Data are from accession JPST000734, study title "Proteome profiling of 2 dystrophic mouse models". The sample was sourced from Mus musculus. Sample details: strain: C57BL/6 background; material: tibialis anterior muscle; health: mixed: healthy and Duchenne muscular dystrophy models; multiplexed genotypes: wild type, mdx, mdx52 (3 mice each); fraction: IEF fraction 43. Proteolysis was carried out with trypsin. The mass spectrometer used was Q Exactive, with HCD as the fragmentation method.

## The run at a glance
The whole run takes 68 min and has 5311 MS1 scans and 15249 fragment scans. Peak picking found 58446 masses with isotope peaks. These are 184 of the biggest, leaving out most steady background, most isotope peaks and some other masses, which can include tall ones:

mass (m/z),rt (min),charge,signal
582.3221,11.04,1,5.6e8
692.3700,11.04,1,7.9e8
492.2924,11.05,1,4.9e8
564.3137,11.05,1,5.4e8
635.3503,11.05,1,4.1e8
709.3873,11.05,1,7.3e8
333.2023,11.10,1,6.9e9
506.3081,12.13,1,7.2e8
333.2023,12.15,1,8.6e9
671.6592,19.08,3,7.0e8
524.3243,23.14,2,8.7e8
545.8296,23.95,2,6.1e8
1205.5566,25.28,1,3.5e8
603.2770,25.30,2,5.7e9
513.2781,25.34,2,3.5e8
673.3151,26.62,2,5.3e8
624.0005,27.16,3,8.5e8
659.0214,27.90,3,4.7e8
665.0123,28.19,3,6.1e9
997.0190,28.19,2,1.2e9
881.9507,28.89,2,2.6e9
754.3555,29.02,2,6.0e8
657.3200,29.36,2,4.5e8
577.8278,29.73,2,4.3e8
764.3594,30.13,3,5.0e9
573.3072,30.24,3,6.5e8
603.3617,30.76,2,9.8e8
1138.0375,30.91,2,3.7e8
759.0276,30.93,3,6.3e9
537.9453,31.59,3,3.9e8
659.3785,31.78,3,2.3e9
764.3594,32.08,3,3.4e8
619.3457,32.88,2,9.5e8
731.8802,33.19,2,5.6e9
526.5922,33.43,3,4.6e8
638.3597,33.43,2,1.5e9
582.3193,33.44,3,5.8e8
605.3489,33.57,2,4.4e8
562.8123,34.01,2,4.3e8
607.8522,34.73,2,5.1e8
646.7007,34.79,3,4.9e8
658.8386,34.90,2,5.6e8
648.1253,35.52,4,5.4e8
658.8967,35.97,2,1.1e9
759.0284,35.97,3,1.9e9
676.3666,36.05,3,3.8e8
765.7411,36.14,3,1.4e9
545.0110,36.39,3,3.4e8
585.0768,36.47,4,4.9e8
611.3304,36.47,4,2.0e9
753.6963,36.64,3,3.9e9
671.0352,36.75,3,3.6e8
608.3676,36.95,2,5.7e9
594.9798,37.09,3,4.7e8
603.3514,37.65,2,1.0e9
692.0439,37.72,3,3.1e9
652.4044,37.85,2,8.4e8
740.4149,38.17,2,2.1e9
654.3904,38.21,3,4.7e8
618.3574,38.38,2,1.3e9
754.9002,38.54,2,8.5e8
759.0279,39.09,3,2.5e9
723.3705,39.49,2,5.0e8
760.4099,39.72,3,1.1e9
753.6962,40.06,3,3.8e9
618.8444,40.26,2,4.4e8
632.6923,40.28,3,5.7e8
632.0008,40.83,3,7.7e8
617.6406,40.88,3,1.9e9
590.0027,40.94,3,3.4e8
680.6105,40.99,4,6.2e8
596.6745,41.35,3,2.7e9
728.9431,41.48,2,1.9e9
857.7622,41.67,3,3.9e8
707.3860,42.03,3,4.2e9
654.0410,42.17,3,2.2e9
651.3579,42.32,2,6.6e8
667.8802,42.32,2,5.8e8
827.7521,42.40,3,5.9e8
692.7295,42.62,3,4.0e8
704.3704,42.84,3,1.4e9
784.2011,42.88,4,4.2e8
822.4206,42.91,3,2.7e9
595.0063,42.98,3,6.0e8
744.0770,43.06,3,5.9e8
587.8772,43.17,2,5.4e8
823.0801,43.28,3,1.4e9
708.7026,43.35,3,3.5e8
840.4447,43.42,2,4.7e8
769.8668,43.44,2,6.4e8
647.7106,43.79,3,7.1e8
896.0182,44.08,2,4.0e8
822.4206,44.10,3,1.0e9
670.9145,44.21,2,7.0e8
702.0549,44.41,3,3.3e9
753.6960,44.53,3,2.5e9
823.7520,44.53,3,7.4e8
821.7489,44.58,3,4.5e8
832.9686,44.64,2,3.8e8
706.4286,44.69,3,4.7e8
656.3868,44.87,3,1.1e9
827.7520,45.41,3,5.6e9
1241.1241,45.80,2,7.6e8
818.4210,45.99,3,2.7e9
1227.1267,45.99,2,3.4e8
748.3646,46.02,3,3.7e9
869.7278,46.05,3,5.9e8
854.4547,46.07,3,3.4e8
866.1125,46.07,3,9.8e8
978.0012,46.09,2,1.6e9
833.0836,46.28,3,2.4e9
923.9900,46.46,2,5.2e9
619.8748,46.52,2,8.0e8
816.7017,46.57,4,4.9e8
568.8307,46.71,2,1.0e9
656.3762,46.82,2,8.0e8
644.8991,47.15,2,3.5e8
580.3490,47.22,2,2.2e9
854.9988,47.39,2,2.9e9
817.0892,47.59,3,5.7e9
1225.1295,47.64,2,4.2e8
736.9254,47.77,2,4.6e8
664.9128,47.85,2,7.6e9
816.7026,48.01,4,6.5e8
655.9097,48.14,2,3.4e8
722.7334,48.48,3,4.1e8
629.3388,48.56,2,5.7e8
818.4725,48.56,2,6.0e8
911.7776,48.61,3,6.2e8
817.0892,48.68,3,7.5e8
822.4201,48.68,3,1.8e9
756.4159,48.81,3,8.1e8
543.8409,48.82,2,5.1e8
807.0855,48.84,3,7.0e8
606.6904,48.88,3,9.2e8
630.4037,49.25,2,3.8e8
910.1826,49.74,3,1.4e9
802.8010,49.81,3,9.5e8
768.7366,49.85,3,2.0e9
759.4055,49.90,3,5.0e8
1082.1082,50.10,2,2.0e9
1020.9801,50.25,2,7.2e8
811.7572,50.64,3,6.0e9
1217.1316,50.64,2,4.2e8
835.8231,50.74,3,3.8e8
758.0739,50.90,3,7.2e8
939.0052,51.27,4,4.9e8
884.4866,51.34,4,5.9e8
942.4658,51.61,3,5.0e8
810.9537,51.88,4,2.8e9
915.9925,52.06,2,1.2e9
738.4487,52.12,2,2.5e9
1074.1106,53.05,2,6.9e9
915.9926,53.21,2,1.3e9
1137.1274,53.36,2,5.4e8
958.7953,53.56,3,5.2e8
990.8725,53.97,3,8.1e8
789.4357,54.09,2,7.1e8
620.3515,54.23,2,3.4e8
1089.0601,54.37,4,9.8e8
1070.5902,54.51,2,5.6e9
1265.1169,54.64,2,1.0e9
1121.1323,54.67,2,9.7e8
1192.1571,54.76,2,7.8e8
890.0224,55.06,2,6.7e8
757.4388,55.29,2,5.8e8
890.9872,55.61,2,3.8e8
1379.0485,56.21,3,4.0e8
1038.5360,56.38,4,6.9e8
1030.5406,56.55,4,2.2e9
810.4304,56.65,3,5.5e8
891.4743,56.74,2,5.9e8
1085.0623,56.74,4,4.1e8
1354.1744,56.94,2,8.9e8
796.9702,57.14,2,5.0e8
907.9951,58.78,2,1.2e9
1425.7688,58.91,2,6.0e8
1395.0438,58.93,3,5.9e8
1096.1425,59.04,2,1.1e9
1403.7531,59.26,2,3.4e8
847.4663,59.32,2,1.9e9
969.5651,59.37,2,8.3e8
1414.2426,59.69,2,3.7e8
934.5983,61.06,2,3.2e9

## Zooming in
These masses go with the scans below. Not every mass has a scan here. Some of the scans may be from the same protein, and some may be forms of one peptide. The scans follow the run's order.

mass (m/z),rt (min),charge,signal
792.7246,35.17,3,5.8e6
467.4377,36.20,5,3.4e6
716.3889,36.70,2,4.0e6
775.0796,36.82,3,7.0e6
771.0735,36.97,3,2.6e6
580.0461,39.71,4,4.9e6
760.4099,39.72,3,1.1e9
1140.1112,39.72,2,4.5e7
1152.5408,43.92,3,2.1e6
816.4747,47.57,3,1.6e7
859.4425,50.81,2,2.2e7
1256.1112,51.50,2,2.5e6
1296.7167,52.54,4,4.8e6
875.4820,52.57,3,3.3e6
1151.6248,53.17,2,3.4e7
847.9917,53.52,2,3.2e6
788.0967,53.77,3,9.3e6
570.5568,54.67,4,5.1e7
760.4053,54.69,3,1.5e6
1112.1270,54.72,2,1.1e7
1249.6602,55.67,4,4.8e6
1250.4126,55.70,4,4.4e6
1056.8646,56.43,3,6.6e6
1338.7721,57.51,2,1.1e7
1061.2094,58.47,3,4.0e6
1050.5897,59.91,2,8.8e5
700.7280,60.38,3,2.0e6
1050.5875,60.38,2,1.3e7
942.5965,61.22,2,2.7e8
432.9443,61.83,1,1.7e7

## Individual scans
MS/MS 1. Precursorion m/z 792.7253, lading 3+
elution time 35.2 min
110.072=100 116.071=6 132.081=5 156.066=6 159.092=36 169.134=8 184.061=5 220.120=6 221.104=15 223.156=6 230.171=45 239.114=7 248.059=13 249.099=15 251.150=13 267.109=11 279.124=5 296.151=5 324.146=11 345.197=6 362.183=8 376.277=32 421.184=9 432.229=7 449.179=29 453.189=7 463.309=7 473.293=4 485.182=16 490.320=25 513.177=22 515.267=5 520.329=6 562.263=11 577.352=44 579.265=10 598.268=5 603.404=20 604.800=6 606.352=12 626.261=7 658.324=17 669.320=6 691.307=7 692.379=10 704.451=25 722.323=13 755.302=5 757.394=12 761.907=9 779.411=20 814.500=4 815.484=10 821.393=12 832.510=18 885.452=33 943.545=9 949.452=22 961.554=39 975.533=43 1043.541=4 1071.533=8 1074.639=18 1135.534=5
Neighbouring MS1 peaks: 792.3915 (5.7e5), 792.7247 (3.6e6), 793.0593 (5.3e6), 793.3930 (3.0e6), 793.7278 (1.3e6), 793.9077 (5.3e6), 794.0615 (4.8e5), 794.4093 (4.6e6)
Peak identities:
376.277  y1 +K[TMT6plex]
463.309  y2 +S
520.329  y3 +G
577.352  y4 +G
692.379  y5 +D
779.411  y6 +S
975.533  y8 +PV
345.197  b1 +[TMT6plex]-D
432.229  b2 +S
579.265  b3 +M[Oxidation]
722.323  b4 +E[Methyl]
821.393  b5 +V
949.452  b6 +Q
1135.534  b7 +W
223.156  y2-H2O²⁺
515.267  b3-CH4SO
658.324  b4-CH4SO
757.394  b5-CH4SO
885.452  b6-CH4SO
1071.533  b7-CH4SO
453.189  int WHE
110.072  imm(H)
159.092  imm(W)
230.171  cleaved tag
Plausible peptides:
- [TMT6plex]-DSM[Oxidation]E[Methyl]VQWHEPVSDGGSK[TMT6plex]: fairly high, 90%
Protein: Titin (Ttn, A2ASS6)

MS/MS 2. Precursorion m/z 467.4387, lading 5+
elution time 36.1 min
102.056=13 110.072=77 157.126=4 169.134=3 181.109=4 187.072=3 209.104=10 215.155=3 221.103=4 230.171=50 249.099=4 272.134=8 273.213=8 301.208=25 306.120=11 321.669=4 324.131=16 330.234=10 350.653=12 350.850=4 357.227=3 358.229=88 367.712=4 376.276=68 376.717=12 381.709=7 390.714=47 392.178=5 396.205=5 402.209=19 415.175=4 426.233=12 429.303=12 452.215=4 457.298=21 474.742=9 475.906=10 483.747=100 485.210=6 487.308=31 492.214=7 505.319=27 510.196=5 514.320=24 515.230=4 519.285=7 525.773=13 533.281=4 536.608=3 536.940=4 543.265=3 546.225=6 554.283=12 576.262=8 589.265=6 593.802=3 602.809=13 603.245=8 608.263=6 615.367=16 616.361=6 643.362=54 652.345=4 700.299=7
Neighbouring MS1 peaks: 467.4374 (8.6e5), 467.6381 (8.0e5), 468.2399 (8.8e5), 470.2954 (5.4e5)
Peak identities:
376.276  y1 +K[TMT6plex]
505.319  y2 +E
301.208  b1 +[TMT6plex]-A
358.229  b2 +G
457.298  b3 +V
514.320  b4 +G
643.362  b5 +E
390.714  b6²⁺ +H
426.233  b7²⁺ +A
483.747  b8²⁺ +D
533.281  b9²⁺ +V
487.308  y2-H2O
381.709  b6-H2O²⁺
474.742  b8-H2O²⁺
273.213  a1
330.234  a2
429.303  a3
615.367  a5
181.109  int HA-CO
187.072  int GE
209.104  int HA
306.120  int GEH-H2O
324.131  int GEH
102.056  imm(E)
110.072  imm(H)
230.171  cleaved tag
Plausible peptides:
- [TMT6plex]-AGVGEHADVPGPVM[Oxidation]VEEK[TMT6plex] plus a potassium ion in place of a proton (+37.956 Da), site not determined: medium, 65%
- [TMT6plex]-AGVGEHADVP[Oxidation]GPVMVEEK[TMT6plex] with a potassium ion in place of a proton (+37.956 Da); the site is not settled: very low, 25%
Too few site-determining ions to place the modification firmly.
Protein: Titin (Ttn, A2ASS6)

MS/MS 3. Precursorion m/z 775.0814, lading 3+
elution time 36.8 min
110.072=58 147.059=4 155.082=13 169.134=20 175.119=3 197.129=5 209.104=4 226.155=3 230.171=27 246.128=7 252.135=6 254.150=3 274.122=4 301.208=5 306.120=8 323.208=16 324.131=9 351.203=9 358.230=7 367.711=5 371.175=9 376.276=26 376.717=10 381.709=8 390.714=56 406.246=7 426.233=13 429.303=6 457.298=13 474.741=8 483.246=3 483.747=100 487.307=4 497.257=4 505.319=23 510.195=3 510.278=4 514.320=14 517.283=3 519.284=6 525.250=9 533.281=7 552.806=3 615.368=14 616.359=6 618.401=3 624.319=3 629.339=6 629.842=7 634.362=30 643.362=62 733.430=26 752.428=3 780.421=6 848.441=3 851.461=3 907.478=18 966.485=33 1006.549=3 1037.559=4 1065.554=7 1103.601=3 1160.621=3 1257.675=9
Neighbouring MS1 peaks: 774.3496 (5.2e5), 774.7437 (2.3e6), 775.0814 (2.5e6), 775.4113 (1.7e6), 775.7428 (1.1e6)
Peak identities:
376.276  y1 +K[TMT6plex]
301.208  b1 +[TMT6plex]-A
358.230  b2 +G
457.298  b3 +V
514.320  b4 +G
643.362  b5 +E
780.421  b6 +H
390.714  b6²⁺
851.461  b7 +A
426.233  b7²⁺
966.485  b8 +D
483.747  b8²⁺
1065.554  b9 +V
533.281  b9²⁺
381.709  b6-H2O²⁺
474.741  b8-H2O²⁺
429.303  a3
615.368  a5
752.428  a6
1037.559  a9
155.082  int PG
169.134  int VP-CO
197.129  int VP
209.104  int HA
252.135  int PGP
254.150  int VPG
306.120  int GEH-H2O
324.131  int GEH
351.203  int VPGP
110.072  imm(H)
230.171  cleaved tag
Plausible peptides:
- [TMT6plex]-AGVGEHADVPGPVM[Oxidation]VE[Methyl]E[Methyl]K[TMT6plex]: medium, 65%
- [TMT6plex]-AGVGEHADVP[Oxidation]GPVMVE[Methyl]E[Methyl]K[TMT6plex]: very low, 15%
- something unlisted: very low, 20%
Too few site-determining ions to place the modification firmly.
Protein: Titin (Ttn, A2ASS6), if the peptide is right

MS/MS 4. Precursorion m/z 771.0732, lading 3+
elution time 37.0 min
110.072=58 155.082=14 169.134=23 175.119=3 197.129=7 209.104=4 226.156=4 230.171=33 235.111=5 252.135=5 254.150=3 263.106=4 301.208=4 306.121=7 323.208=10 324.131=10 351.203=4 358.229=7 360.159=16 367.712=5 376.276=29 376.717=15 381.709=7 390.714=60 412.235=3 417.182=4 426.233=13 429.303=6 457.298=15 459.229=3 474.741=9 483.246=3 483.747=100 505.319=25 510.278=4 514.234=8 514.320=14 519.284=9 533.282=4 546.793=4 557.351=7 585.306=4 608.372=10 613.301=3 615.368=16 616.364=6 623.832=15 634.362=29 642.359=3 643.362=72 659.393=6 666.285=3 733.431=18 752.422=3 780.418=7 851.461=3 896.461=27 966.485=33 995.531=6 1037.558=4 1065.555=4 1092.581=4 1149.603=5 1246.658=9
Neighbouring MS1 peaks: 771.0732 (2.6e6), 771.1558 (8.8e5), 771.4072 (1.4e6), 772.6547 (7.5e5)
Peak identities:
376.276  y1 +K[TMT6plex]
505.319  y2 +E
634.362  y3 +E
733.431  y4 +V
896.461  y5 +M[Dioxidation]
995.531  y6 +V
1092.581  y7 +P
546.793  y7²⁺
1149.603  y8 +G
1246.658  y9 +P
623.832  y9²⁺
301.208  b1 +[TMT6plex]-A
358.229  b2 +G
457.298  b3 +V
514.320  b4 +G
643.362  b5 +E
780.418  b6 +H
390.714  b6²⁺
851.461  b7 +A
426.233  b7²⁺
966.485  b8 +D
483.747  b8²⁺
1065.555  b9 +V
533.282  b9²⁺
381.709  b6-H2O²⁺
474.741  b8-H2O²⁺
429.303  a3
615.368  a5
752.422  a6
1037.558  a9
155.082  int PG
169.134  int VP-CO
197.129  int VP
209.104  int HA
235.111  int VM[Dioxidation]-CO
252.135  int PGP
254.150  int VPG
263.106  int VM[Dioxidation]
306.121  int GEH-H2O
324.131  int GEH
351.203  int VPGP
360.159  int PVM[Dioxidation]
417.182  int GPVM[Dioxidation]
459.229  int PVM[Dioxidation]V
514.234  int PGPVM[Dioxidation]
613.301  int PGPVM[Dioxidation]V
110.072  imm(H)
230.171  cleaved tag
Plausible peptides:
- [TMT6plex]-AGVGEHADVPGPVM[Dioxidation]VEEK[TMT6plex]: fairly high, 90%
Protein: Titin (Ttn, A2ASS6)

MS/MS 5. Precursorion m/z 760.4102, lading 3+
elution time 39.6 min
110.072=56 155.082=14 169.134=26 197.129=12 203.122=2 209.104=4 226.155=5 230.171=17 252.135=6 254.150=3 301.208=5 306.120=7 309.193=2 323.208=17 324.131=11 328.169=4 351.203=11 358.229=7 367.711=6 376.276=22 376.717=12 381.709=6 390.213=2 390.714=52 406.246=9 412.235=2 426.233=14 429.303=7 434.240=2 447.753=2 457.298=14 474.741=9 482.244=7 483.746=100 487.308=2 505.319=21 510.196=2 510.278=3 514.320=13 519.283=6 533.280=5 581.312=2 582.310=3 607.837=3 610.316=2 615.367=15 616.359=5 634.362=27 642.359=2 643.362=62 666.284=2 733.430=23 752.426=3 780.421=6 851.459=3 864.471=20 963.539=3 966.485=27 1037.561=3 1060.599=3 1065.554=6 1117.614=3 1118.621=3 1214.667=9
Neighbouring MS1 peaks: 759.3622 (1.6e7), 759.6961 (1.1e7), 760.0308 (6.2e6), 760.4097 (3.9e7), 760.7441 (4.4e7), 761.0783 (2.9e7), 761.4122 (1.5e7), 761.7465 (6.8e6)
Relative to scan 4, this peptide measures about 31.99 Da lighter. Recurring here: scan 4's b8, b8²⁺, b9, b9²⁺, y1, y2, y3 and y4. Moved by the same mass: that scan's y5 to 864.471, y6 to 963.539, y7 to 1060.599, y8 to 1117.614, y9 to 1214.667.
Peak identities:
376.276  y1 +K[TMT6plex]
505.319  y2 +E
634.362  y3 +E
733.430  y4 +V
864.471  y5 +M
963.539  y6 +V
1060.599  y7 +P
1117.614  y8 +G
1214.667  y9 +P
607.837  y9²⁺
301.208  b1 +[TMT6plex]-A
358.229  b2 +G
457.298  b3 +V
514.320  b4 +G
643.362  b5 +E
780.421  b6 +H
390.714  b6²⁺
851.459  b7 +A
426.233  b7²⁺
966.485  b8 +D
483.746  b8²⁺
1065.554  b9 +V
533.280  b9²⁺
610.316  b11²⁺ +PG
487.308  y2-H2O
381.709  b6-H2O²⁺
474.741  b8-H2O²⁺
429.303  a3
615.367  a5
752.426  a6
1037.561  a9
155.082  int PG
169.134  int VP-CO
197.129  int VP
209.104  int HA
252.135  int PGP
254.150  int VPG
306.120  int GEH-H2O
324.131  int GEH
328.169  int PVM
351.203  int VPGP
482.244  int PGPVM
581.312  int PGPVMV
110.072  imm(H)
230.171  cleaved tag
1118.621  y8 13C
Plausible peptides:
- [TMT6plex]-AGVGEHADVPGPVMVEEK[TMT6plex]: high, 99%
Protein: Titin (Ttn, A2ASS6)

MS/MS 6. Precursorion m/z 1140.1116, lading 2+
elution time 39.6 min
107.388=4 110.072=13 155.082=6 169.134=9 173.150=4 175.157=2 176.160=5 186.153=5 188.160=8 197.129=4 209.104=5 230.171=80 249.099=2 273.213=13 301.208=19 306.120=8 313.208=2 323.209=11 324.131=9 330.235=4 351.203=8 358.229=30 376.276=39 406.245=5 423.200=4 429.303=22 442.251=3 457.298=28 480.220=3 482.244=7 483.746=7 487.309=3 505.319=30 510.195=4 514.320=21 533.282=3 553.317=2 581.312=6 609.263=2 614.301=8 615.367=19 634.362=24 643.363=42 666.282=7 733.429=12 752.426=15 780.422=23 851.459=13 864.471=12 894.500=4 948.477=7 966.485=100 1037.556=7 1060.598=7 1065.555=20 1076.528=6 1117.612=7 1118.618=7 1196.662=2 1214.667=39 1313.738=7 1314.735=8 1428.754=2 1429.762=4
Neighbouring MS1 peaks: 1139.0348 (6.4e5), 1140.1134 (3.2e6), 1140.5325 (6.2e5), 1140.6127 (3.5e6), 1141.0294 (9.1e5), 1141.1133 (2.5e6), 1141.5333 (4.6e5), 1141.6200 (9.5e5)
Same neutral mass as scan 5, in a different charge state and at about the same time. The peaks in common include that scan's y1, y2, y3, y4, y5, y7, y8 and y9.
Peak identities:
376.276  y1 +K[TMT6plex]
505.319  y2 +E
634.362  y3 +E
733.429  y4 +V
864.471  y5 +M
1060.598  y7 +PV
1117.612  y8 +G
1214.667  y9 +P
1313.738  y10 +V
1428.754  y11 +D
301.208  b1 +[TMT6plex]-A
358.229  b2 +G
457.298  b3 +V
514.320  b4 +G
643.363  b5 +E
780.422  b6 +H
851.459  b7 +A
966.485  b8 +D
1065.555  b9 +V
533.282  b9²⁺
487.309  y2-H2O
1196.662  y9-H2O
948.477  b8-H2O
273.213  a1
330.235  a2
429.303  a3
615.367  a5
752.426  a6
1037.556  a9
155.082  int PG
169.134  int VP-CO
197.129  int VP
209.104  int HA
306.120  int GEH-H2O
324.131  int GEH
351.203  int VPGP
423.200  int VGEH
482.244  int PGPVM
581.312  int PGPVMV
110.072  imm(H)
230.171  cleaved tag
1118.618  y8 13C
1314.735  y10 13C
Plausible peptides:
- [TMT6plex]-AGVGEHADVPGPVMVEEK[TMT6plex]: high, 99%
Protein: Titin (Ttn, A2ASS6)

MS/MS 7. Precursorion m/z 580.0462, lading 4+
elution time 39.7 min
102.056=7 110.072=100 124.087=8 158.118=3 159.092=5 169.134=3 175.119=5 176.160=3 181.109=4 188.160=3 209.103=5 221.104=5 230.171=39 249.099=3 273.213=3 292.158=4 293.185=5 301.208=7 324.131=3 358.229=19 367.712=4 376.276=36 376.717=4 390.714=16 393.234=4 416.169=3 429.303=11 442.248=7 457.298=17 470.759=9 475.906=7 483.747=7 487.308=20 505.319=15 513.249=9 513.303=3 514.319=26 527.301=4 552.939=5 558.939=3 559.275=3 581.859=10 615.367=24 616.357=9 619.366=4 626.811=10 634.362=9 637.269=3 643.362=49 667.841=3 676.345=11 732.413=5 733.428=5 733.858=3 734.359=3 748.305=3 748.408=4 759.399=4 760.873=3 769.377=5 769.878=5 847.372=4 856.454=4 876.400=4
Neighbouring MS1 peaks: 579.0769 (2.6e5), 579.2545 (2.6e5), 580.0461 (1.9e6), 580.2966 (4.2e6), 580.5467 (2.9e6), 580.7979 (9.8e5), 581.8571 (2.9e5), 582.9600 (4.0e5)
Peak identities: -
Plausible peptides: unknown

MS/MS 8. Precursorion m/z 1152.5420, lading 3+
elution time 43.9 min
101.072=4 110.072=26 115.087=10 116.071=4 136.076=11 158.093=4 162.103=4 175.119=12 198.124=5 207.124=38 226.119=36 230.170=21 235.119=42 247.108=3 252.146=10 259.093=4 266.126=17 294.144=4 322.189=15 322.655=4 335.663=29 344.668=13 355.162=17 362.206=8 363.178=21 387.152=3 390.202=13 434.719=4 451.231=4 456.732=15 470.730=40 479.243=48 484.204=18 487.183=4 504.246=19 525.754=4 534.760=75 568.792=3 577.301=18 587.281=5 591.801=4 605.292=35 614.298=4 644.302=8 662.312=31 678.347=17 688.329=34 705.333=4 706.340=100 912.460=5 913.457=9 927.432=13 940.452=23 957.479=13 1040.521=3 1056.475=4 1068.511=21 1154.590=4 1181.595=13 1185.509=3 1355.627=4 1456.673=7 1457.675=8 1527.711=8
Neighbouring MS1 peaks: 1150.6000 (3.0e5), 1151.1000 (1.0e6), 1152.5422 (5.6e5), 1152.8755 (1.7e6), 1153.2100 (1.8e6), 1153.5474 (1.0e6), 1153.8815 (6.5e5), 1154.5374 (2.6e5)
Peak identities:
175.119  y1 +R
322.189  y2 +F
451.231  y3 +Q[Deamidated]
226.119  y3²⁺
614.298  y4 +Y
927.432  y7 +NAQ
1056.475  y8 +E
1185.509  y9 +E
1355.627  y11 +GL
1456.673  y12 +T
1527.711  y13 +A
390.202  b1 +[TMT6plex]-C[Carbamidomethyl]
504.246  b2 +N
605.292  b3 +T
706.340  b4 +T
940.452  b6 +PH
470.730  b6²⁺
1068.511  b7 +Q
534.760  b7²⁺
1181.595  b8 +I
158.093  y1-NH3
587.281  b3-H2O
688.329  b4-H2O
525.754  b7-H2O²⁺
362.206  a1
577.301  a3
678.347  a4
912.460  a6
1040.521  a7
207.124  int PH-CO
235.119  int PH
259.093  int EE
266.126  int HQ
355.162  int PQE
363.178  int PHQ
387.152  int QEE
484.204  int PQEE
101.072  imm(Q)
110.072  imm(H)
136.076  imm(Y)
230.170  cleaved tag
1457.675  y12 13C
Plausible peptides:
- [TMT6plex]-C[Carbamidomethyl]NTTPHQIPQEEYTATGLEENAQYQ[Deamidated]FR: high, 98%
Protein: Titin (Ttn, A2ASS6)

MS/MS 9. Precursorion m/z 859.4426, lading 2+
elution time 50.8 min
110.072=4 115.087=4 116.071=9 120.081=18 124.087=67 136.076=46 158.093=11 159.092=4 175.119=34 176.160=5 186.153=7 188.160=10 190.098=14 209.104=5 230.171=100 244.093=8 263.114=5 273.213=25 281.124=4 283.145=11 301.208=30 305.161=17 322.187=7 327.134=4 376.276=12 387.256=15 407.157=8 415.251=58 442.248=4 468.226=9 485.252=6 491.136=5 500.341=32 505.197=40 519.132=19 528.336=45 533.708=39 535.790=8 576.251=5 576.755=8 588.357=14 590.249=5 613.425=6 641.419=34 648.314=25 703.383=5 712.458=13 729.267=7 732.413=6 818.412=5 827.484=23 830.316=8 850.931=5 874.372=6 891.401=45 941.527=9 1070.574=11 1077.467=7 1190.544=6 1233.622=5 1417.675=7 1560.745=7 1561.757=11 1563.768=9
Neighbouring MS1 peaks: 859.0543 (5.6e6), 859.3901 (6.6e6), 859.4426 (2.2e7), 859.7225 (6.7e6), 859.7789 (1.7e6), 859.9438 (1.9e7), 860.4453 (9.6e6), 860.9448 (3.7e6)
Peak identities:
175.119  y1 +R
322.187  y2 +F
485.252  y3 +Y
648.314  y4 +Y
891.401  y6 +NE
1077.467  y8 +AN[Deamidated]
1190.544  y9 +L
1417.675  y11 +NL
301.208  b1 +[TMT6plex]-A
415.251  b2 +N
528.336  b3 +L
641.419  b4 +L
712.458  b5 +A
827.484  b6 +N[Deamidated]
941.527  b7 +N
1070.574  b8 +E
158.093  y1-NH3
305.161  y2-NH3
468.226  y3-NH3
874.372  y6-NH3
273.213  a1
387.256  a2
500.341  a3
613.425  a4
850.931  parent-NH3²⁺
244.093  int NE
327.134  int YY
407.157  int NEY
120.081  imm(F)
136.076  imm(Y)
230.171  cleaved tag
Plausible peptides:
- [TMT6plex]-ANLLAN[Deamidated]NEYYFR: high, 99%
Protein: Titin (Ttn, A2ASS6)

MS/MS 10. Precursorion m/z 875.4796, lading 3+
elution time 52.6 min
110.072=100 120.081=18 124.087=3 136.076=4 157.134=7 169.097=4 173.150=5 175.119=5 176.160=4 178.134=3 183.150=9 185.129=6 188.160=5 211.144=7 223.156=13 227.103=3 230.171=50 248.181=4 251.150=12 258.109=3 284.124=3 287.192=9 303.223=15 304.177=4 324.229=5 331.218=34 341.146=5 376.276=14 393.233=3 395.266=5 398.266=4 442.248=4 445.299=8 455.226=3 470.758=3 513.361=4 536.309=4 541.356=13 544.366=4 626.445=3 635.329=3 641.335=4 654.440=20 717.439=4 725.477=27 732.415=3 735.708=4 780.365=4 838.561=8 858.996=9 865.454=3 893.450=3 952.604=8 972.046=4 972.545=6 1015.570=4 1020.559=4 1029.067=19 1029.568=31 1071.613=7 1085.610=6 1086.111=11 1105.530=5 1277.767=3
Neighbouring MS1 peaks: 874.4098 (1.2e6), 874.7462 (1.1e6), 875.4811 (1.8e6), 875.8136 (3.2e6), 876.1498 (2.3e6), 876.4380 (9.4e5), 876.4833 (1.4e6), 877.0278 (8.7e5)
Peak identities:
455.226  y4
331.218  b1 +[TMT6plex]-T
541.356  b3 +PI
654.440  b4 +L
725.477  b5 +A
838.561  b6 +I
952.604  b7 +N
1277.767  b10 +PID
717.439  b11²⁺ +R
858.996  b14²⁺ +PGE
972.046  b16²⁺ +PE
1029.067  b17²⁺ +N
1085.610  b18²⁺ +L
1020.559  b17-NH3²⁺
303.223  a1
513.361  a3
626.445  a4
157.134  int LA-CO
183.150  int PI-CO
185.129  int LA
211.144  int PI
223.156  int LH-CO
227.103  int EP
251.150  int LH
284.124  int PGE
324.229  int PIL
341.146  int PEN
395.266  int PILA
110.072  imm(H)
230.171  cleaved tag
972.545  b16²⁺ 13C
1029.568  b17²⁺ 13C
1086.111  b18²⁺ 13C
Plausible peptides:
- [TMT6plex]-TPILAINPIDRPGEPENLHIAD: high, 99%
Protein: Titin (Ttn, A2ASS6)

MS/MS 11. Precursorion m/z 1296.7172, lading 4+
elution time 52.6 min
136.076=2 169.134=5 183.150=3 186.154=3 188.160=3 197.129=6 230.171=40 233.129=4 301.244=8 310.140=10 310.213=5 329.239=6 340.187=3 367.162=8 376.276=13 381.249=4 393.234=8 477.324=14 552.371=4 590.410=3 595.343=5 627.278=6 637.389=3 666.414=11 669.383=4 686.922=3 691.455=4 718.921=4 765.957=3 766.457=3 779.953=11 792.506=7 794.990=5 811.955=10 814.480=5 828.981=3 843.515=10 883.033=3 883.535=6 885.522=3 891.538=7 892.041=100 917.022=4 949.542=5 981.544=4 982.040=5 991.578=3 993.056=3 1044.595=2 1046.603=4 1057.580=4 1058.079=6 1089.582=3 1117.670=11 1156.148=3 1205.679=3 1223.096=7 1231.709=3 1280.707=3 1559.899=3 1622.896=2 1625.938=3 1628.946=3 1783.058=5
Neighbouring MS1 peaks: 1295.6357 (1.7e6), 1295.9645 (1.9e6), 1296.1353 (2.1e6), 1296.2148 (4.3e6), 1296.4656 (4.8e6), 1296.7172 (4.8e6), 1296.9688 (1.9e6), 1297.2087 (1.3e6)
Peak identities:
376.276  y1 +K[TMT6plex]
477.324  y2 +T
590.410  y3 +I
691.455  y4 +T
792.506  y5 +T
1231.709  y9
794.990  y10²⁺ +K[TMT6plex]
843.515  y11²⁺ +P
1783.058  y12 +P
892.041  y12²⁺
1046.603  y15²⁺ +PPD
329.239  b1 +[TMT6plex]-V
1117.670  b6
669.383  b8²⁺ +YG
718.921  b9²⁺ +V
1622.896  b11 +GE
811.955  b11²⁺
917.022  b13²⁺ +PL
981.544  b14²⁺ +E
1089.582  b16²⁺ +SE
883.033  y12-H2O²⁺
883.535  y12-NH3²⁺
301.244  a1
169.134  int PV-CO
197.129  int PV
310.140  int PPD
310.213  int PVL
340.187  int EPL
367.162  int GPPD
381.249  int PVLA
552.371  int PPK[TMT6plex]
595.343  int PVLAVD
627.278  int PYGPPD
666.414  int PPK[TMT6plex]N
136.076  imm(Y)
230.171  cleaved tag
982.040  b14²⁺ 13C
Plausible peptides:
- [TMT6plex]-VM[Oxidation]AVNK[TMT6plex]YGVGEPLESEPVLAVDPYGPPDPPK[TMT6plex]NPEVTTITK[TMT6plex] picked at isotope +3: fairly high, 90%
Protein: Titin (Ttn, A2ASS6)

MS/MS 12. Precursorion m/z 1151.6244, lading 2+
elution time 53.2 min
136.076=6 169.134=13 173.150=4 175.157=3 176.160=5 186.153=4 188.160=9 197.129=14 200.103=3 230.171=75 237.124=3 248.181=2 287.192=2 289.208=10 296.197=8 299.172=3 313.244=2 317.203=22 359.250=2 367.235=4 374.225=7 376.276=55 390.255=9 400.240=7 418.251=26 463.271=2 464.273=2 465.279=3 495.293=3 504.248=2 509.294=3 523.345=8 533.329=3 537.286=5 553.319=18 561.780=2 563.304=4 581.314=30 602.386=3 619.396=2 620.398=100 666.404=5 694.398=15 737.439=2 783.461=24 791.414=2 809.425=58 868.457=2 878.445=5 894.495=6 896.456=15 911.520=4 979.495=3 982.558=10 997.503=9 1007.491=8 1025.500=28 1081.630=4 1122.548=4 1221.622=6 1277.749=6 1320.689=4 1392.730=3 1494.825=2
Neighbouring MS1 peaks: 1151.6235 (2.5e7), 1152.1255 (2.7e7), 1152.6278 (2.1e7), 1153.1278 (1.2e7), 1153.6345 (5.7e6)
Peak identities:
376.276  y1 +K[TMT6plex]
523.345  y2 +F
620.398  y3 +P
783.461  y4 +Y
911.520  y5 +Q
982.558  y6 +A
1081.630  y7 +V
1277.749  y9 +PV
317.203  b1 +[TMT6plex]-S
418.251  b2 +T
581.314  b3 +Y
694.398  b4 +L
809.425  b5 +N[Deamidated]
896.456  b6 +S
1025.500  b7 +E
1122.548  b8 +P
1221.622  b9 +V
1320.689  b10 +V
359.250  y1-NH3
602.386  y3-H2O
894.495  y5-NH3
400.240  b2-H2O
563.304  b3-H2O
791.414  b5-H2O
878.445  b6-H2O
1007.491  b7-H2O
289.208  a1
390.255  a2
553.319  a3
666.404  a4
868.457  a6
997.503  a7
169.134  int PV-CO
197.129  int PV
200.103  int AQ
296.197  int PVV
299.172  int VAQ
367.235  int PVVA
495.293  int PVVAQ
136.076  imm(Y)
230.171  cleaved tag
Plausible peptides:
- [TMT6plex]-STYLN[Deamidated]SEPVVAQYPFK[TMT6plex]: high, 99%
Protein: Titin (Ttn, A2ASS6)

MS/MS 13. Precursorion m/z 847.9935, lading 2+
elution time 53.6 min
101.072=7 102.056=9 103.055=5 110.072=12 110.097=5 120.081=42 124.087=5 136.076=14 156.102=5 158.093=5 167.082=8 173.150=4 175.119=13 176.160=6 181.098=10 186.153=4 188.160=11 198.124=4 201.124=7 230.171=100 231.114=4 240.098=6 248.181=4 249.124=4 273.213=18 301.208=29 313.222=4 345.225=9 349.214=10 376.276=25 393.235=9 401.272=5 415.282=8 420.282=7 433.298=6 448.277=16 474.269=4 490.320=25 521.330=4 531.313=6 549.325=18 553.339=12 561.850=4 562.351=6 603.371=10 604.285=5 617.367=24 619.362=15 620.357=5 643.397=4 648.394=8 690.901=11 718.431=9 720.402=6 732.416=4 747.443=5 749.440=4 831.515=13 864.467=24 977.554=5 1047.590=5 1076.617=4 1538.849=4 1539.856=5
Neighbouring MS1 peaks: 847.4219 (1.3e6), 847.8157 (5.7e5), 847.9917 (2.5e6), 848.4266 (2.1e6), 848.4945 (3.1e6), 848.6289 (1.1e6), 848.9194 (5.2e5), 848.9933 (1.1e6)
Peak identities:
376.276  y1 +K[TMT6plex]
433.298  y2 +G
490.320  y3 +G
619.362  y4 +E
718.431  y5 +V
831.515  y6 +L
1047.590  y8 +TD
301.208  b1 +[TMT6plex]-A
448.277  b2 +F
549.325  b3 +T
648.394  b4 +V
749.440  b5 +T
864.467  b6 +D
977.554  b7 +L
1076.617  b8 +V
531.313  b3-H2O
273.213  a1
420.282  a2
521.330  a3
201.124  int TV
231.114  int FT-H2O
249.124  int FT
102.056  imm(E)
120.081  imm(F)
230.171  cleaved tag
Plausible peptides:
- [TMT6plex]-AFTVTDLVEGGK[TMT6plex]: high, 99%
Protein: Titin (Ttn, A2ASS6)

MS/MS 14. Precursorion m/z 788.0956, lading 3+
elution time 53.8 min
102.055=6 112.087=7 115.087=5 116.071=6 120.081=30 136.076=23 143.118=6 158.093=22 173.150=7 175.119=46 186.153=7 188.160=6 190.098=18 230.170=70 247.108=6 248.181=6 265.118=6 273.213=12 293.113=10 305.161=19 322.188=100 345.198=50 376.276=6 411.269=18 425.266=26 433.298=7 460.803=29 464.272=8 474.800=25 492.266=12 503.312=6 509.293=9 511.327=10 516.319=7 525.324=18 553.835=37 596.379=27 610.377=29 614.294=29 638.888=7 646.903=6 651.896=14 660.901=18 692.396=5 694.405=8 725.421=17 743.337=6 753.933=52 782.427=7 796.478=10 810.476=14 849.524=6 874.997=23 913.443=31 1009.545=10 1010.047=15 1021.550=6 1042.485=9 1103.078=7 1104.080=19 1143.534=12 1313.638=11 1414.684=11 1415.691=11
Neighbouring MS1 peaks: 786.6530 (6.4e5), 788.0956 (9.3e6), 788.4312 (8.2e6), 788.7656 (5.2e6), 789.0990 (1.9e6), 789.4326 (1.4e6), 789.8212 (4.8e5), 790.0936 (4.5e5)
Peak identities:
175.119  y1 +R
322.188  y2 +F
614.294  y4 +YE
743.337  y5 +E
913.443  y7 +GL
1042.485  y8 +E
1143.534  y9 +T
1313.638  y11 +GL
1414.684  y12 +T
1009.545  y15²⁺ +FK[TMT6plex]V
345.198  b1 +[TMT6plex]-D
492.266  b2 +F
849.524  b3 +K[TMT6plex]
425.266  b3²⁺
474.800  b4²⁺ +V
525.324  b5²⁺ +T
553.835  b6²⁺ +G
610.377  b7²⁺ +L
660.901  b8²⁺ +T
725.421  b9²⁺ +E
753.933  b10²⁺ +G
810.476  b11²⁺ +L
874.997  b12²⁺ +E
158.093  y1-NH3
305.161  y2-NH3
516.319  b5-H2O²⁺
651.896  b8-H2O²⁺
464.272  a2
782.427  parent-NH3³⁺
265.118  int EY-CO
293.113  int EY
102.055  imm(E)
112.087  imm(R-NH3)
120.081  imm(F)
136.076  imm(Y)
230.170  cleaved tag
1010.047  y15²⁺ 13C
1415.691  y12 13C
Plausible peptides:
- [TMT6plex]-DFK[TMT6plex]VTGLTEGLEYEFR: high, 99%
Protein: Titin (Ttn, A2ASS6)

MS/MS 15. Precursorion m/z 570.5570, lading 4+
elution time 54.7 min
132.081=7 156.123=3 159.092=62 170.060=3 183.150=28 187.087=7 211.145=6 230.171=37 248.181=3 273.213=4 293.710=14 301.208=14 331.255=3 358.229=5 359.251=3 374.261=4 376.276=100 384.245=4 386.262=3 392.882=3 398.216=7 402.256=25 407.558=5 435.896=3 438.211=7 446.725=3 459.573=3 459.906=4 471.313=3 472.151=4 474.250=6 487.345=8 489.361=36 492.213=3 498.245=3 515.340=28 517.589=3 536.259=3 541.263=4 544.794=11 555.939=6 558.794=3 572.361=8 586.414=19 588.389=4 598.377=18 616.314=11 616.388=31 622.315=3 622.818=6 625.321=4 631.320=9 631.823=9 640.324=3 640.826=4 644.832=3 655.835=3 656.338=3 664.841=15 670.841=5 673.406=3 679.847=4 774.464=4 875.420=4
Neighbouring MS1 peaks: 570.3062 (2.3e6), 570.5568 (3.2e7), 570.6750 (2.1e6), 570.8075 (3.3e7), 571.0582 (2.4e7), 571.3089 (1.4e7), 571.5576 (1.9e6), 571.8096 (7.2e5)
Peak identities:
376.276  y1 +K[TMT6plex]
489.361  y2 +I
586.414  y3 +P
293.710  y3²⁺
640.324  y10²⁺
301.208  b1 +[TMT6plex]-A
402.256  b2 +T
515.340  b3 +L
616.388  b4 +T
359.251  y1-NH3
631.320  y10-H2O²⁺
679.847  y11-H2O²⁺
384.245  b2-H2O
598.377  b4-H2O
273.213  a1
374.261  a2
487.345  a3
588.389  a4
183.150  int PL-CO
211.145  int PL
159.092  imm(W)
230.171  cleaved tag
631.823  y10-H2O²⁺ 13C
640.826  y10²⁺ 13C
Plausible peptides:
- [TMT6plex]-ATLTWTPPLEDGGSPIK[TMT6plex] plus a calcium ion in place of two protons (+37.947 Da), site not determined: fairly high, 90%
Protein: Titin (Ttn, A2ASS6)

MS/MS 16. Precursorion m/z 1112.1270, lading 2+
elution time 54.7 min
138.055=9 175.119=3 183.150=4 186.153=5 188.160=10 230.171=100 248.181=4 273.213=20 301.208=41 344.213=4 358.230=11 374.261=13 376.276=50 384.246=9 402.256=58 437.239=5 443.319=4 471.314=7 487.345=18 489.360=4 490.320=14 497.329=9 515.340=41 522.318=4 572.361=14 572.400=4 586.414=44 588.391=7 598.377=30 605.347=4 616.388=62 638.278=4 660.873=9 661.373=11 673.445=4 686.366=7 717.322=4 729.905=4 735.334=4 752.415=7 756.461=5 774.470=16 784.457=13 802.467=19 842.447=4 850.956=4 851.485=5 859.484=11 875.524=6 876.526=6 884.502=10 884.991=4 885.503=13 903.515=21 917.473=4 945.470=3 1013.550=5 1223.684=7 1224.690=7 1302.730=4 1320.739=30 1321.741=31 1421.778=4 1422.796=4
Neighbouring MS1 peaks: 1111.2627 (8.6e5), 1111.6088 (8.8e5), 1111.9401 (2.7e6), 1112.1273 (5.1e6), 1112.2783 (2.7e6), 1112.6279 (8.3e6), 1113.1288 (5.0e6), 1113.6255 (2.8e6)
Compared with scan 15, this peptide measures about 55.96 Da lighter. Shared peaks include that scan's b1, b2, b3, b4, y1, y2 and y3.
Peak identities:
376.276  y1 +K[TMT6plex]
489.360  y2 +I
586.414  y3 +P
673.445  y4 +S
884.502  y7 +D[Dehydrated]GG
1013.550  y8 +E
1223.684  y10 +PL
1320.739  y11 +P
660.873  y11²⁺
1421.778  y12 +T
301.208  b1 +[TMT6plex]-A
402.256  b2 +T
515.340  b3 +L
616.388  b4 +T
802.467  b5 +W
903.515  b6 +T
1302.730  y11-H2O
384.246  b2-H2O
497.329  b3-H2O
598.377  b4-H2O
784.457  b5-H2O
885.503  b6-H2O
1321.741  b10-H2O
273.213  a1
374.261  a2
487.345  a3
588.391  a4
774.470  a5
875.524  a6
437.239  int PPLE
230.171  cleaved tag
661.373  y11²⁺ 13C
876.526  a6 13C
1224.690  y10 13C
Plausible peptides:
- [TMT6plex]-ATLTWTPPLED[Dehydrated]GGSPIK[TMT6plex]: low, 55%
- [TMT6plex]-ATLTWTPPLE[Dehydrated]DGGSPIK[TMT6plex]: very low, 25%
- something unlisted: very low, 20%
Too few site-determining ions to place the modification firmly.
Protein: Titin (Ttn, A2ASS6)

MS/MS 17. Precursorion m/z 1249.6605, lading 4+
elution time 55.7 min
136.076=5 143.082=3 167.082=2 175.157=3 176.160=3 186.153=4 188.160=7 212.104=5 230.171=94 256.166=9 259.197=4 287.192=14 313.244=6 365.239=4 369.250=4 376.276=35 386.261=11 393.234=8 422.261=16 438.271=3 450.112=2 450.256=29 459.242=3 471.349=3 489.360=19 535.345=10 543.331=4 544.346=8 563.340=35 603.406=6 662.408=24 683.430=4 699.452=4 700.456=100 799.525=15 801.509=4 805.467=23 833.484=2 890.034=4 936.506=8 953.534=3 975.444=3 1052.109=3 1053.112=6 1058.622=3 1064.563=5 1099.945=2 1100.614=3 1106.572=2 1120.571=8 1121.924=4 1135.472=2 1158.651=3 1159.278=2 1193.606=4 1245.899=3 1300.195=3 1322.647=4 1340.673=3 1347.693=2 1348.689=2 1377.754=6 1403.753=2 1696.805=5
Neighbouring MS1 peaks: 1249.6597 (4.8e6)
Peak identities:
376.276  y1 +K[TMT6plex]
489.360  y2 +L
603.406  y3 +N
700.456  y4 +P
799.525  y5 +V
1058.622  y7 +C[Carbamidomethyl]V
1347.693  y9 +C[Carbamidomethyl]E
1052.109  y14²⁺
1377.754  y20²⁺
1099.945  y22³⁺ +WK[TMT6plex]
287.192  b1 +[TMT6plex]-G
450.256  b2 +Y
563.340  b3 +I
662.408  b4 +V
1121.924  b23³⁺
471.349  y2-H2O
683.430  y4-NH3
1100.614  y15-H2O²⁺
259.197  a1
422.261  a2
535.345  a3
212.104  int PN
450.112  int C[Carbamidomethyl]EC[Carbamidomethyl]
544.346  int WK[TMT6plex]
136.076  imm(Y)
230.171  cleaved tag
1348.689  y9 13C
Plausible peptides:
- [TMT6plex]-GYIVEM[Oxidation]QEEGTTDWK[TMT6plex]PVNEPDK[TMT6plex]LLTAC[Carbamidomethyl]EC[Carbamidomethyl]VVPNLK[TMT6plex]: fairly high, 90%
Protein: Titin (Ttn, A2ASS6)

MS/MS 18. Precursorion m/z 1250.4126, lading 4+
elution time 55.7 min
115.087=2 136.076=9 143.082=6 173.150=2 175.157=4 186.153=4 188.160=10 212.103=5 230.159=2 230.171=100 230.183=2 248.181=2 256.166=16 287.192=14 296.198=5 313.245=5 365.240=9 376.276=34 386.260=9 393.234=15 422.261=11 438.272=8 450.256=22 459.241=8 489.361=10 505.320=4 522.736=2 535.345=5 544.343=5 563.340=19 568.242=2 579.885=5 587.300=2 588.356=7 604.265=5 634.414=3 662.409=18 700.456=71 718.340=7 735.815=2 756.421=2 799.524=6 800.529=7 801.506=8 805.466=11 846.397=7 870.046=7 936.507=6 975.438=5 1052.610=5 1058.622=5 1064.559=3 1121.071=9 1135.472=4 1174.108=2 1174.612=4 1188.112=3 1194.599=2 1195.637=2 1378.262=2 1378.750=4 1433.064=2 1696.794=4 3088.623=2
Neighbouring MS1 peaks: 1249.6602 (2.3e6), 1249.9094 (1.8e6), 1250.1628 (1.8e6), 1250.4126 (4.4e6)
Peak identities:
376.276  y1 +K[TMT6plex]
489.361  y2 +L
700.456  y4 +PN
799.524  y5 +V
1058.622  y7 +C[Carbamidomethyl]V
287.192  b1 +[TMT6plex]-G
450.256  b2 +Y
563.340  b3 +I
662.409  b4 +V
422.261  a2
535.345  a3
634.414  a4
296.198  int VVP
756.421  int DWK[TMT6plex]P
136.076  imm(Y)
230.171  cleaved tag
800.529  y5 13C
Plausible peptides:
- [TMT6plex]-GYIVEM[Oxidation]QEEGTTDWK[TMT6plex]PVNEPDK[TMT6plex]LLTAC[Carbamidomethyl]EC[Carbamidomethyl]VVPNLK[TMT6plex] picked at isotope +3: medium, 70%
- [TMT6plex]-GYIVEMQEEGTTDW[Oxidation]K[TMT6plex]PVNEPDK[TMT6plex]LLTAC[Carbamidomethyl]EC[Carbamidomethyl]VVPNLK[TMT6plex] picked at isotope +3: very low, 10%
- something unlisted: very low, 20%
Too few site-determining ions to place the modification firmly.
Protein: Titin (Ttn, A2ASS6), if the peptide is right

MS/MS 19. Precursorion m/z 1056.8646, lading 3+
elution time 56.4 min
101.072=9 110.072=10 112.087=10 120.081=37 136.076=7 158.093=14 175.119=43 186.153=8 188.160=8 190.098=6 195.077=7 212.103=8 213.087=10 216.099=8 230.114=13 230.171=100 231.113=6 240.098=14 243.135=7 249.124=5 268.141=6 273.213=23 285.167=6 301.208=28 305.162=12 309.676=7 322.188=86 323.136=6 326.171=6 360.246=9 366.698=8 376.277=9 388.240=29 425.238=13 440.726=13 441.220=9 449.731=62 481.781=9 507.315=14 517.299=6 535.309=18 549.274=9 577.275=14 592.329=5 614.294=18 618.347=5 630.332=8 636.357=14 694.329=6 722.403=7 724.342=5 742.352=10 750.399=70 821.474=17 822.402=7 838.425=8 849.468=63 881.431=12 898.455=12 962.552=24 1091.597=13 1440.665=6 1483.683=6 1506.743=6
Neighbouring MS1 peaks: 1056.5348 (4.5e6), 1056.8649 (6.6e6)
Peak identities:
175.119  y1 +R
322.188  y2 +F
614.294  y4 +YE
898.455  y6 +QR
449.731  y6²⁺
301.208  b1 +[TMT6plex]-A
388.240  b2 +S
535.309  b3 +F
636.357  b4 +T
750.399  b5 +N
849.468  b6 +V
962.552  b7 +I
1091.597  b8 +E
158.093  y1-NH3
305.162  y2-NH3
881.431  y6-NH3
440.726  y6-H2O²⁺
441.220  y6-NH3²⁺
1483.683  y12-NH3
742.352  y12-NH3²⁺
517.299  b3-H2O
618.347  b4-H2O
273.213  a1
360.246  a2
507.315  a3
722.403  a5
821.474  a6
216.099  int TN
231.113  int FT-H2O
243.135  int IE
249.124  int FT
285.167  int QR
577.275  int QRYE
101.072  imm(Q)
112.087  imm(R-NH3)
120.081  imm(F)
136.076  imm(Y)
230.171  cleaved tag
Plausible peptides:
- [TMT6plex]-ASFTNVIETQ[Deamidated]FTVSGLTEDQRYEFR: low, 50%
- [TMT6plex]-ASFTNVIETQFTVSGLTEDQRYEFR picked at isotope +1: low, 45%
Either deamidation, or the instrument picked a heavier isotope.
Protein: Titin (Ttn, A2ASS6)

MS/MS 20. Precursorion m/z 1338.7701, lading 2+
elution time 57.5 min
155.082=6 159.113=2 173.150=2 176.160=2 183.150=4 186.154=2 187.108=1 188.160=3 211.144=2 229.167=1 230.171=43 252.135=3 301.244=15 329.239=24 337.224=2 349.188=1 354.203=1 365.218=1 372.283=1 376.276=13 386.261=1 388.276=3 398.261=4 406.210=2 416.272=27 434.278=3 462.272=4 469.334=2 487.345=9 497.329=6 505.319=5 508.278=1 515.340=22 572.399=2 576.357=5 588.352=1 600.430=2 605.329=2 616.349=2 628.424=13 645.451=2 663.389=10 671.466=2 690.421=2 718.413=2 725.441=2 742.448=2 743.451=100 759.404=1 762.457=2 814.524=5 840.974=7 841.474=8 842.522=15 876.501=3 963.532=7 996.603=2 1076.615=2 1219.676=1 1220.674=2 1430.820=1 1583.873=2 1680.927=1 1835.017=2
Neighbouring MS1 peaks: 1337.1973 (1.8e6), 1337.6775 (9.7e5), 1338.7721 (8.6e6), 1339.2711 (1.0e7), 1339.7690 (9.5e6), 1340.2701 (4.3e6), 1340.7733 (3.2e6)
Peak identities:
376.276  y1 +K[TMT6plex]
505.319  y2 +E
576.357  y3 +A
663.389  y4 +S
762.457  y5 +V
876.501  y6 +N
963.532  y7 +S
1076.615  y8 +I
1219.676  y9 +E[Methyl]
1680.927  y14
840.974  y14²⁺
1835.017  y16 +PG
329.239  b1 +[TMT6plex]-V
416.272  b2 +S
515.340  b3 +V
628.424  b4 +L
743.451  b5 +D
842.522  b6 +V
996.603  b8 +PG
398.261  b2-H2O
497.329  b3-H2O
725.441  b5-H2O
301.244  a1
388.276  a2
487.345  a3
600.430  a4
814.524  a6
155.082  int PG
159.113  int SV-CO
183.150  int PI-CO
187.108  int SV
211.144  int PI
252.135  int PGP
349.188  int PGPP
354.203  int PIE[Methyl]
365.218  int PGPI
406.210  int PGPPG
462.272  int PPGPI
508.278  int PGPIE[Methyl]
605.329  int PPGPIE[Methyl]
230.171  cleaved tag
841.474  y14²⁺ 13C
1220.674  y9 13C
Plausible peptides:
- [TMT6plex]-VSVLDVPGPPGPIE[Methyl]ISNVSAEK[TMT6plex]: fairly high, 90%
Protein: Titin (Ttn, A2ASS6)

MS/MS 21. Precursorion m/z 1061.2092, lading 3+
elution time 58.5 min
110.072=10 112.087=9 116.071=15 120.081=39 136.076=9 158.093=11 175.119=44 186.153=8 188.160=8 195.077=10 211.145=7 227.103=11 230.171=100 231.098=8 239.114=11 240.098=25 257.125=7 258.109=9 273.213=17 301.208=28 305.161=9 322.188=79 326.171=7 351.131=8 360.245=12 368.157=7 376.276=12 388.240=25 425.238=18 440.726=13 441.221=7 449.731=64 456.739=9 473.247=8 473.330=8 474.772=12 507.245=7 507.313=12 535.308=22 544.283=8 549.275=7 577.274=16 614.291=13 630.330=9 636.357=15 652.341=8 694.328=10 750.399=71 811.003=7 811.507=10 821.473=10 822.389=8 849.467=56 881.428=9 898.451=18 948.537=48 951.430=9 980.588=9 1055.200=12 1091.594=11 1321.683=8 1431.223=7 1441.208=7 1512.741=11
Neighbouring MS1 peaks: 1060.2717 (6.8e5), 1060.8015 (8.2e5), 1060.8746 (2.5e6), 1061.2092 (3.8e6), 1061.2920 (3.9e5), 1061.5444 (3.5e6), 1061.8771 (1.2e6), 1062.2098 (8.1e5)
Peak identities:
175.119  y1 +R
322.188  y2 +F
614.291  y4 +YE
898.451  y6 +QR
449.731  y6²⁺
507.245  y7²⁺ +D
1441.208  y24²⁺
301.208  b1 +[TMT6plex]-A
388.240  b2 +S
535.308  b3 +F
636.357  b4 +T
750.399  b5 +N
849.467  b6 +V
1091.594  b8 +IE
158.093  y1-NH3
305.161  y2-NH3
881.428  y6-NH3
440.726  y6-H2O²⁺
441.221  y6-NH3²⁺
273.213  a1
360.245  a2
507.313  a3
821.473  a6
1055.200  parent-H2O³⁺
231.098  int ET
577.274  int QRYE
112.087  imm(R-NH3)
120.081  imm(F)
136.076  imm(Y)
230.171  cleaved tag
Plausible peptides:
- [TMT6plex]-ASFTNVIETQFTVSGLTE[Methyl]DQRYEFR: medium, 70%
- something unlisted: very low, 30%
Protein: Titin (Ttn, A2ASS6), if the peptide is right

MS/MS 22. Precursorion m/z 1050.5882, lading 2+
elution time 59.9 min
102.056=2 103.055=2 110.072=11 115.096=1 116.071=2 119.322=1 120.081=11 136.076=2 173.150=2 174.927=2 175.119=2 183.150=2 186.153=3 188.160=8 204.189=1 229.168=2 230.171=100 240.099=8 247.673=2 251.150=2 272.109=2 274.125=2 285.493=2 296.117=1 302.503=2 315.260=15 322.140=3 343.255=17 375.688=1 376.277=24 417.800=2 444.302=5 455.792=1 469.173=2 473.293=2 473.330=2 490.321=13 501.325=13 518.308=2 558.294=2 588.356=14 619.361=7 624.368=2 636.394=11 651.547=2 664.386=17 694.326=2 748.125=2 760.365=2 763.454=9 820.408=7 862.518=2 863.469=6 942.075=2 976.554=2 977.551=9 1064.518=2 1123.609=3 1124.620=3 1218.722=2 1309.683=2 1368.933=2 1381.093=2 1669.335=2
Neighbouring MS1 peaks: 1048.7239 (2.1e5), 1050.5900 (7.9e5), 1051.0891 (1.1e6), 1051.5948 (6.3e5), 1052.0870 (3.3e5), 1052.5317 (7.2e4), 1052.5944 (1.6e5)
Peak identities:
376.277  y1 +K[TMT6plex]
490.321  y2 +N
619.361  y3 +E
863.469  y5 +TE[Methyl]
976.554  y6 +L
1123.609  y7 +F
343.255  b1 +[TMT6plex]-I
444.302  b2 +T
501.325  b3 +G
664.386  b4 +Y
763.454  b5 +V
862.518  b6 +V
977.551  b7 +D
1124.620  b8 +F
473.293  y2-NH3
315.260  a1
473.330  a3
636.394  a4
322.140  int TGY
102.056  imm(E)
120.081  imm(F)
136.076  imm(Y)
230.171  cleaved tag
Plausible peptides:
- [TMT6plex]-ITGYVVDFLTE[Methyl]ENK[TMT6plex]: fairly high, 85%
- something unlisted: very low, 15%
Protein: Titin (Ttn, A2ASS6)

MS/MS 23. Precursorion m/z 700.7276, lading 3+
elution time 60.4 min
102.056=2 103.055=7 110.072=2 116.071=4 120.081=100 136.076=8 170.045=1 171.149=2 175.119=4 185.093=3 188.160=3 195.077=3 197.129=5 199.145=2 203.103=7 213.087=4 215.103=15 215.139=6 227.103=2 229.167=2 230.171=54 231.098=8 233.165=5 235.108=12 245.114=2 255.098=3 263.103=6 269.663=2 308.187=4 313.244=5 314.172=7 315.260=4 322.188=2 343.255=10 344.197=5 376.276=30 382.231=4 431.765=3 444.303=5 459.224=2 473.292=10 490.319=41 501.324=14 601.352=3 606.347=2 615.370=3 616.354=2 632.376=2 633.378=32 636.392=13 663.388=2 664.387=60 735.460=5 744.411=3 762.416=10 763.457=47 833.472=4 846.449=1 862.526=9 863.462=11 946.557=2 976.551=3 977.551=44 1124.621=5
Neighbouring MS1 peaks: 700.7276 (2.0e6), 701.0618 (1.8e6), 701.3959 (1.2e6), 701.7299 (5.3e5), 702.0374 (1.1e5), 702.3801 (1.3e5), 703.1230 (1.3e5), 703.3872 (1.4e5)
Same neutral mass as scan 22, in a different charge state and at about the same time. A modification may sit on another residue here, which would move the fragments between the two sites. The peaks in common include that scan's b5, b6, b7, b8, y1, y2, y5 and y6.
Peak identities:
376.276  y1 +K[TMT6plex]
490.319  y2 +N
633.378  y3 +E[Methyl]
762.416  y4 +E
863.462  y5 +T
976.551  y6 +L
343.255  b1 +[TMT6plex]-I
444.303  b2 +T
501.324  b3 +G
664.387  b4 +Y
763.457  b5 +V
862.526  b6 +V
977.551  b7 +D
1124.621  b8 +F
473.292  y2-NH3
615.370  y3-H2O
616.354  y3-NH3
308.187  y3-H2O²⁺
744.411  y4-H2O
846.449  y5-NH3
315.260  a1
636.392  a4
735.460  a5
171.149  int VV-CO
197.129  int LT-H2O
199.145  int VV
203.103  int TE-CO
213.087  int TE-H2O
215.103  int VD
215.139  int LT
231.098  int TE
235.108  int DF-CO
263.103  int DF
314.172  int VVD
102.056  imm(E)
120.081  imm(F)
136.076  imm(Y)
230.171  cleaved tag
Plausible peptides:
- [TMT6plex]-ITGYVVDFLTEE[Methyl]NK[TMT6plex]: fairly high, 90%
Protein: Titin (Ttn, A2ASS6)

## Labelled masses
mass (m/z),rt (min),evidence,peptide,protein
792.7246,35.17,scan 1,[TMT6plex]-DSM[Oxidation]E[Methyl]VQWHEPVSDGGSK[TMT6plex],Ttn
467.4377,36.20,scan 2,[TMT6plex]-AGVGEHADVPGPVM[Oxidation]VEEK[TMT6plex] with a potassium ion in place of a proton (+37.956 Da) (unlocalised) (site uncertain),Ttn
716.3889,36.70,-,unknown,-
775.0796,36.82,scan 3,[TMT6plex]-AGVGEHADVPGPVM[Oxidation]VE[Methyl]E[Methyl]K[TMT6plex] (uncertain),"Ttn, if the peptide is right"
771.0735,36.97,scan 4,[TMT6plex]-AGVGEHADVPGPVM[Dioxidation]VEEK[TMT6plex],Ttn
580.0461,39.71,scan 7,unknown,-
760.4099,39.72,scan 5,[TMT6plex]-AGVGEHADVPGPVMVEEK[TMT6plex],Ttn
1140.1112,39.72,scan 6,[TMT6plex]-AGVGEHADVPGPVMVEEK[TMT6plex],Ttn
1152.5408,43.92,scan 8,[TMT6plex]-C[Carbamidomethyl]NTTPHQIPQEEYTATGLEENAQYQ[Deamidated]FR,Ttn
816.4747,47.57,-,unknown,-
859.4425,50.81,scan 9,[TMT6plex]-ANLLAN[Deamidated]NEYYFR,Ttn
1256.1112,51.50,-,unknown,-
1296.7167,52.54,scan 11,[TMT6plex]-VM[Oxidation]AVNK[TMT6plex]YGVGEPLESEPVLAVDPYGPPDPPK[TMT6plex]NPEVTTITK[TMT6plex] picked at isotope +3,Ttn
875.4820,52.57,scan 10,[TMT6plex]-TPILAINPIDRPGEPENLHIAD,Ttn
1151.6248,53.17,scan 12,[TMT6plex]-STYLN[Deamidated]SEPVVAQYPFK[TMT6plex],Ttn
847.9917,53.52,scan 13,[TMT6plex]-AFTVTDLVEGGK[TMT6plex],Ttn
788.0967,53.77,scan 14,[TMT6plex]-DFK[TMT6plex]VTGLTEGLEYEFR,Ttn
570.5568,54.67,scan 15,"[TMT6plex]-ATLTWTPPLEDGGSPIK[TMT6plex], carrying a calcium ion in place of two protons (+37.947 Da) at an undetermined site",Ttn
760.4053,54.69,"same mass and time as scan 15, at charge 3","[TMT6plex]-ATLTWTPPLEDGGSPIK[TMT6plex], carrying a calcium ion in place of two protons (+37.947 Da) at an undetermined site",Ttn
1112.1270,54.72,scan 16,[TMT6plex]-ATLTWTPPLED[Dehydrated]GGSPIK[TMT6plex] (site uncertain),Ttn
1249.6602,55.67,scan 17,[TMT6plex]-GYIVEM[Oxidation]QEEGTTDWK[TMT6plex]PVNEPDK[TMT6plex]LLTAC[Carbamidomethyl]EC[Carbamidomethyl]VVPNLK[TMT6plex],Ttn
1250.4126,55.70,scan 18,[TMT6plex]-GYIVEM[Oxidation]QEEGTTDWK[TMT6plex]PVNEPDK[TMT6plex]LLTAC[Carbamidomethyl]EC[Carbamidomethyl]VVPNLK[TMT6plex] picked at isotope +3 (uncertain),"Ttn, if the peptide is right"
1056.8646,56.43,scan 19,[TMT6plex]-ASFTNVIETQ[Deamidated]FTVSGLTEDQRYEFR (uncertain),Ttn
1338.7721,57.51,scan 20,[TMT6plex]-VSVLDVPGPPGPIE[Methyl]ISNVSAEK[TMT6plex],Ttn
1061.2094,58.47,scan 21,[TMT6plex]-ASFTNVIETQFTVSGLTE[Methyl]DQRYEFR (uncertain),"Ttn, if the peptide is right"
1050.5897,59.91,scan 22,[TMT6plex]-ITGYVVDFLTE[Methyl]ENK[TMT6plex],Ttn
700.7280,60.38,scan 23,[TMT6plex]-ITGYVVDFLTEE[Methyl]NK[TMT6plex],Ttn
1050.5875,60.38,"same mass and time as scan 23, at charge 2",[TMT6plex]-ITGYVVDFLTEE[Methyl]NK[TMT6plex],Ttn
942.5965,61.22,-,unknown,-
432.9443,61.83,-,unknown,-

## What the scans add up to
- Scans 1, 2, 4, 5, 6, 8, 9, 10, 11, 12, 13, 14, 15, 16, 17, 19, 20, 22 and 23: 14 peptides of Titin (Ttn, A2ASS6). These scans cover residues 17527-17561, 19851-19862, 19879-19900, 21028-21054, 21704-21717, 22023-22038, 22121-22132, 22256-22294, 23418-23457, 24113-24128, 24144-24160, 24708-24725 and 25359-25383 of its 35213 residues. Scans 3, 18 and 21 may belong here too.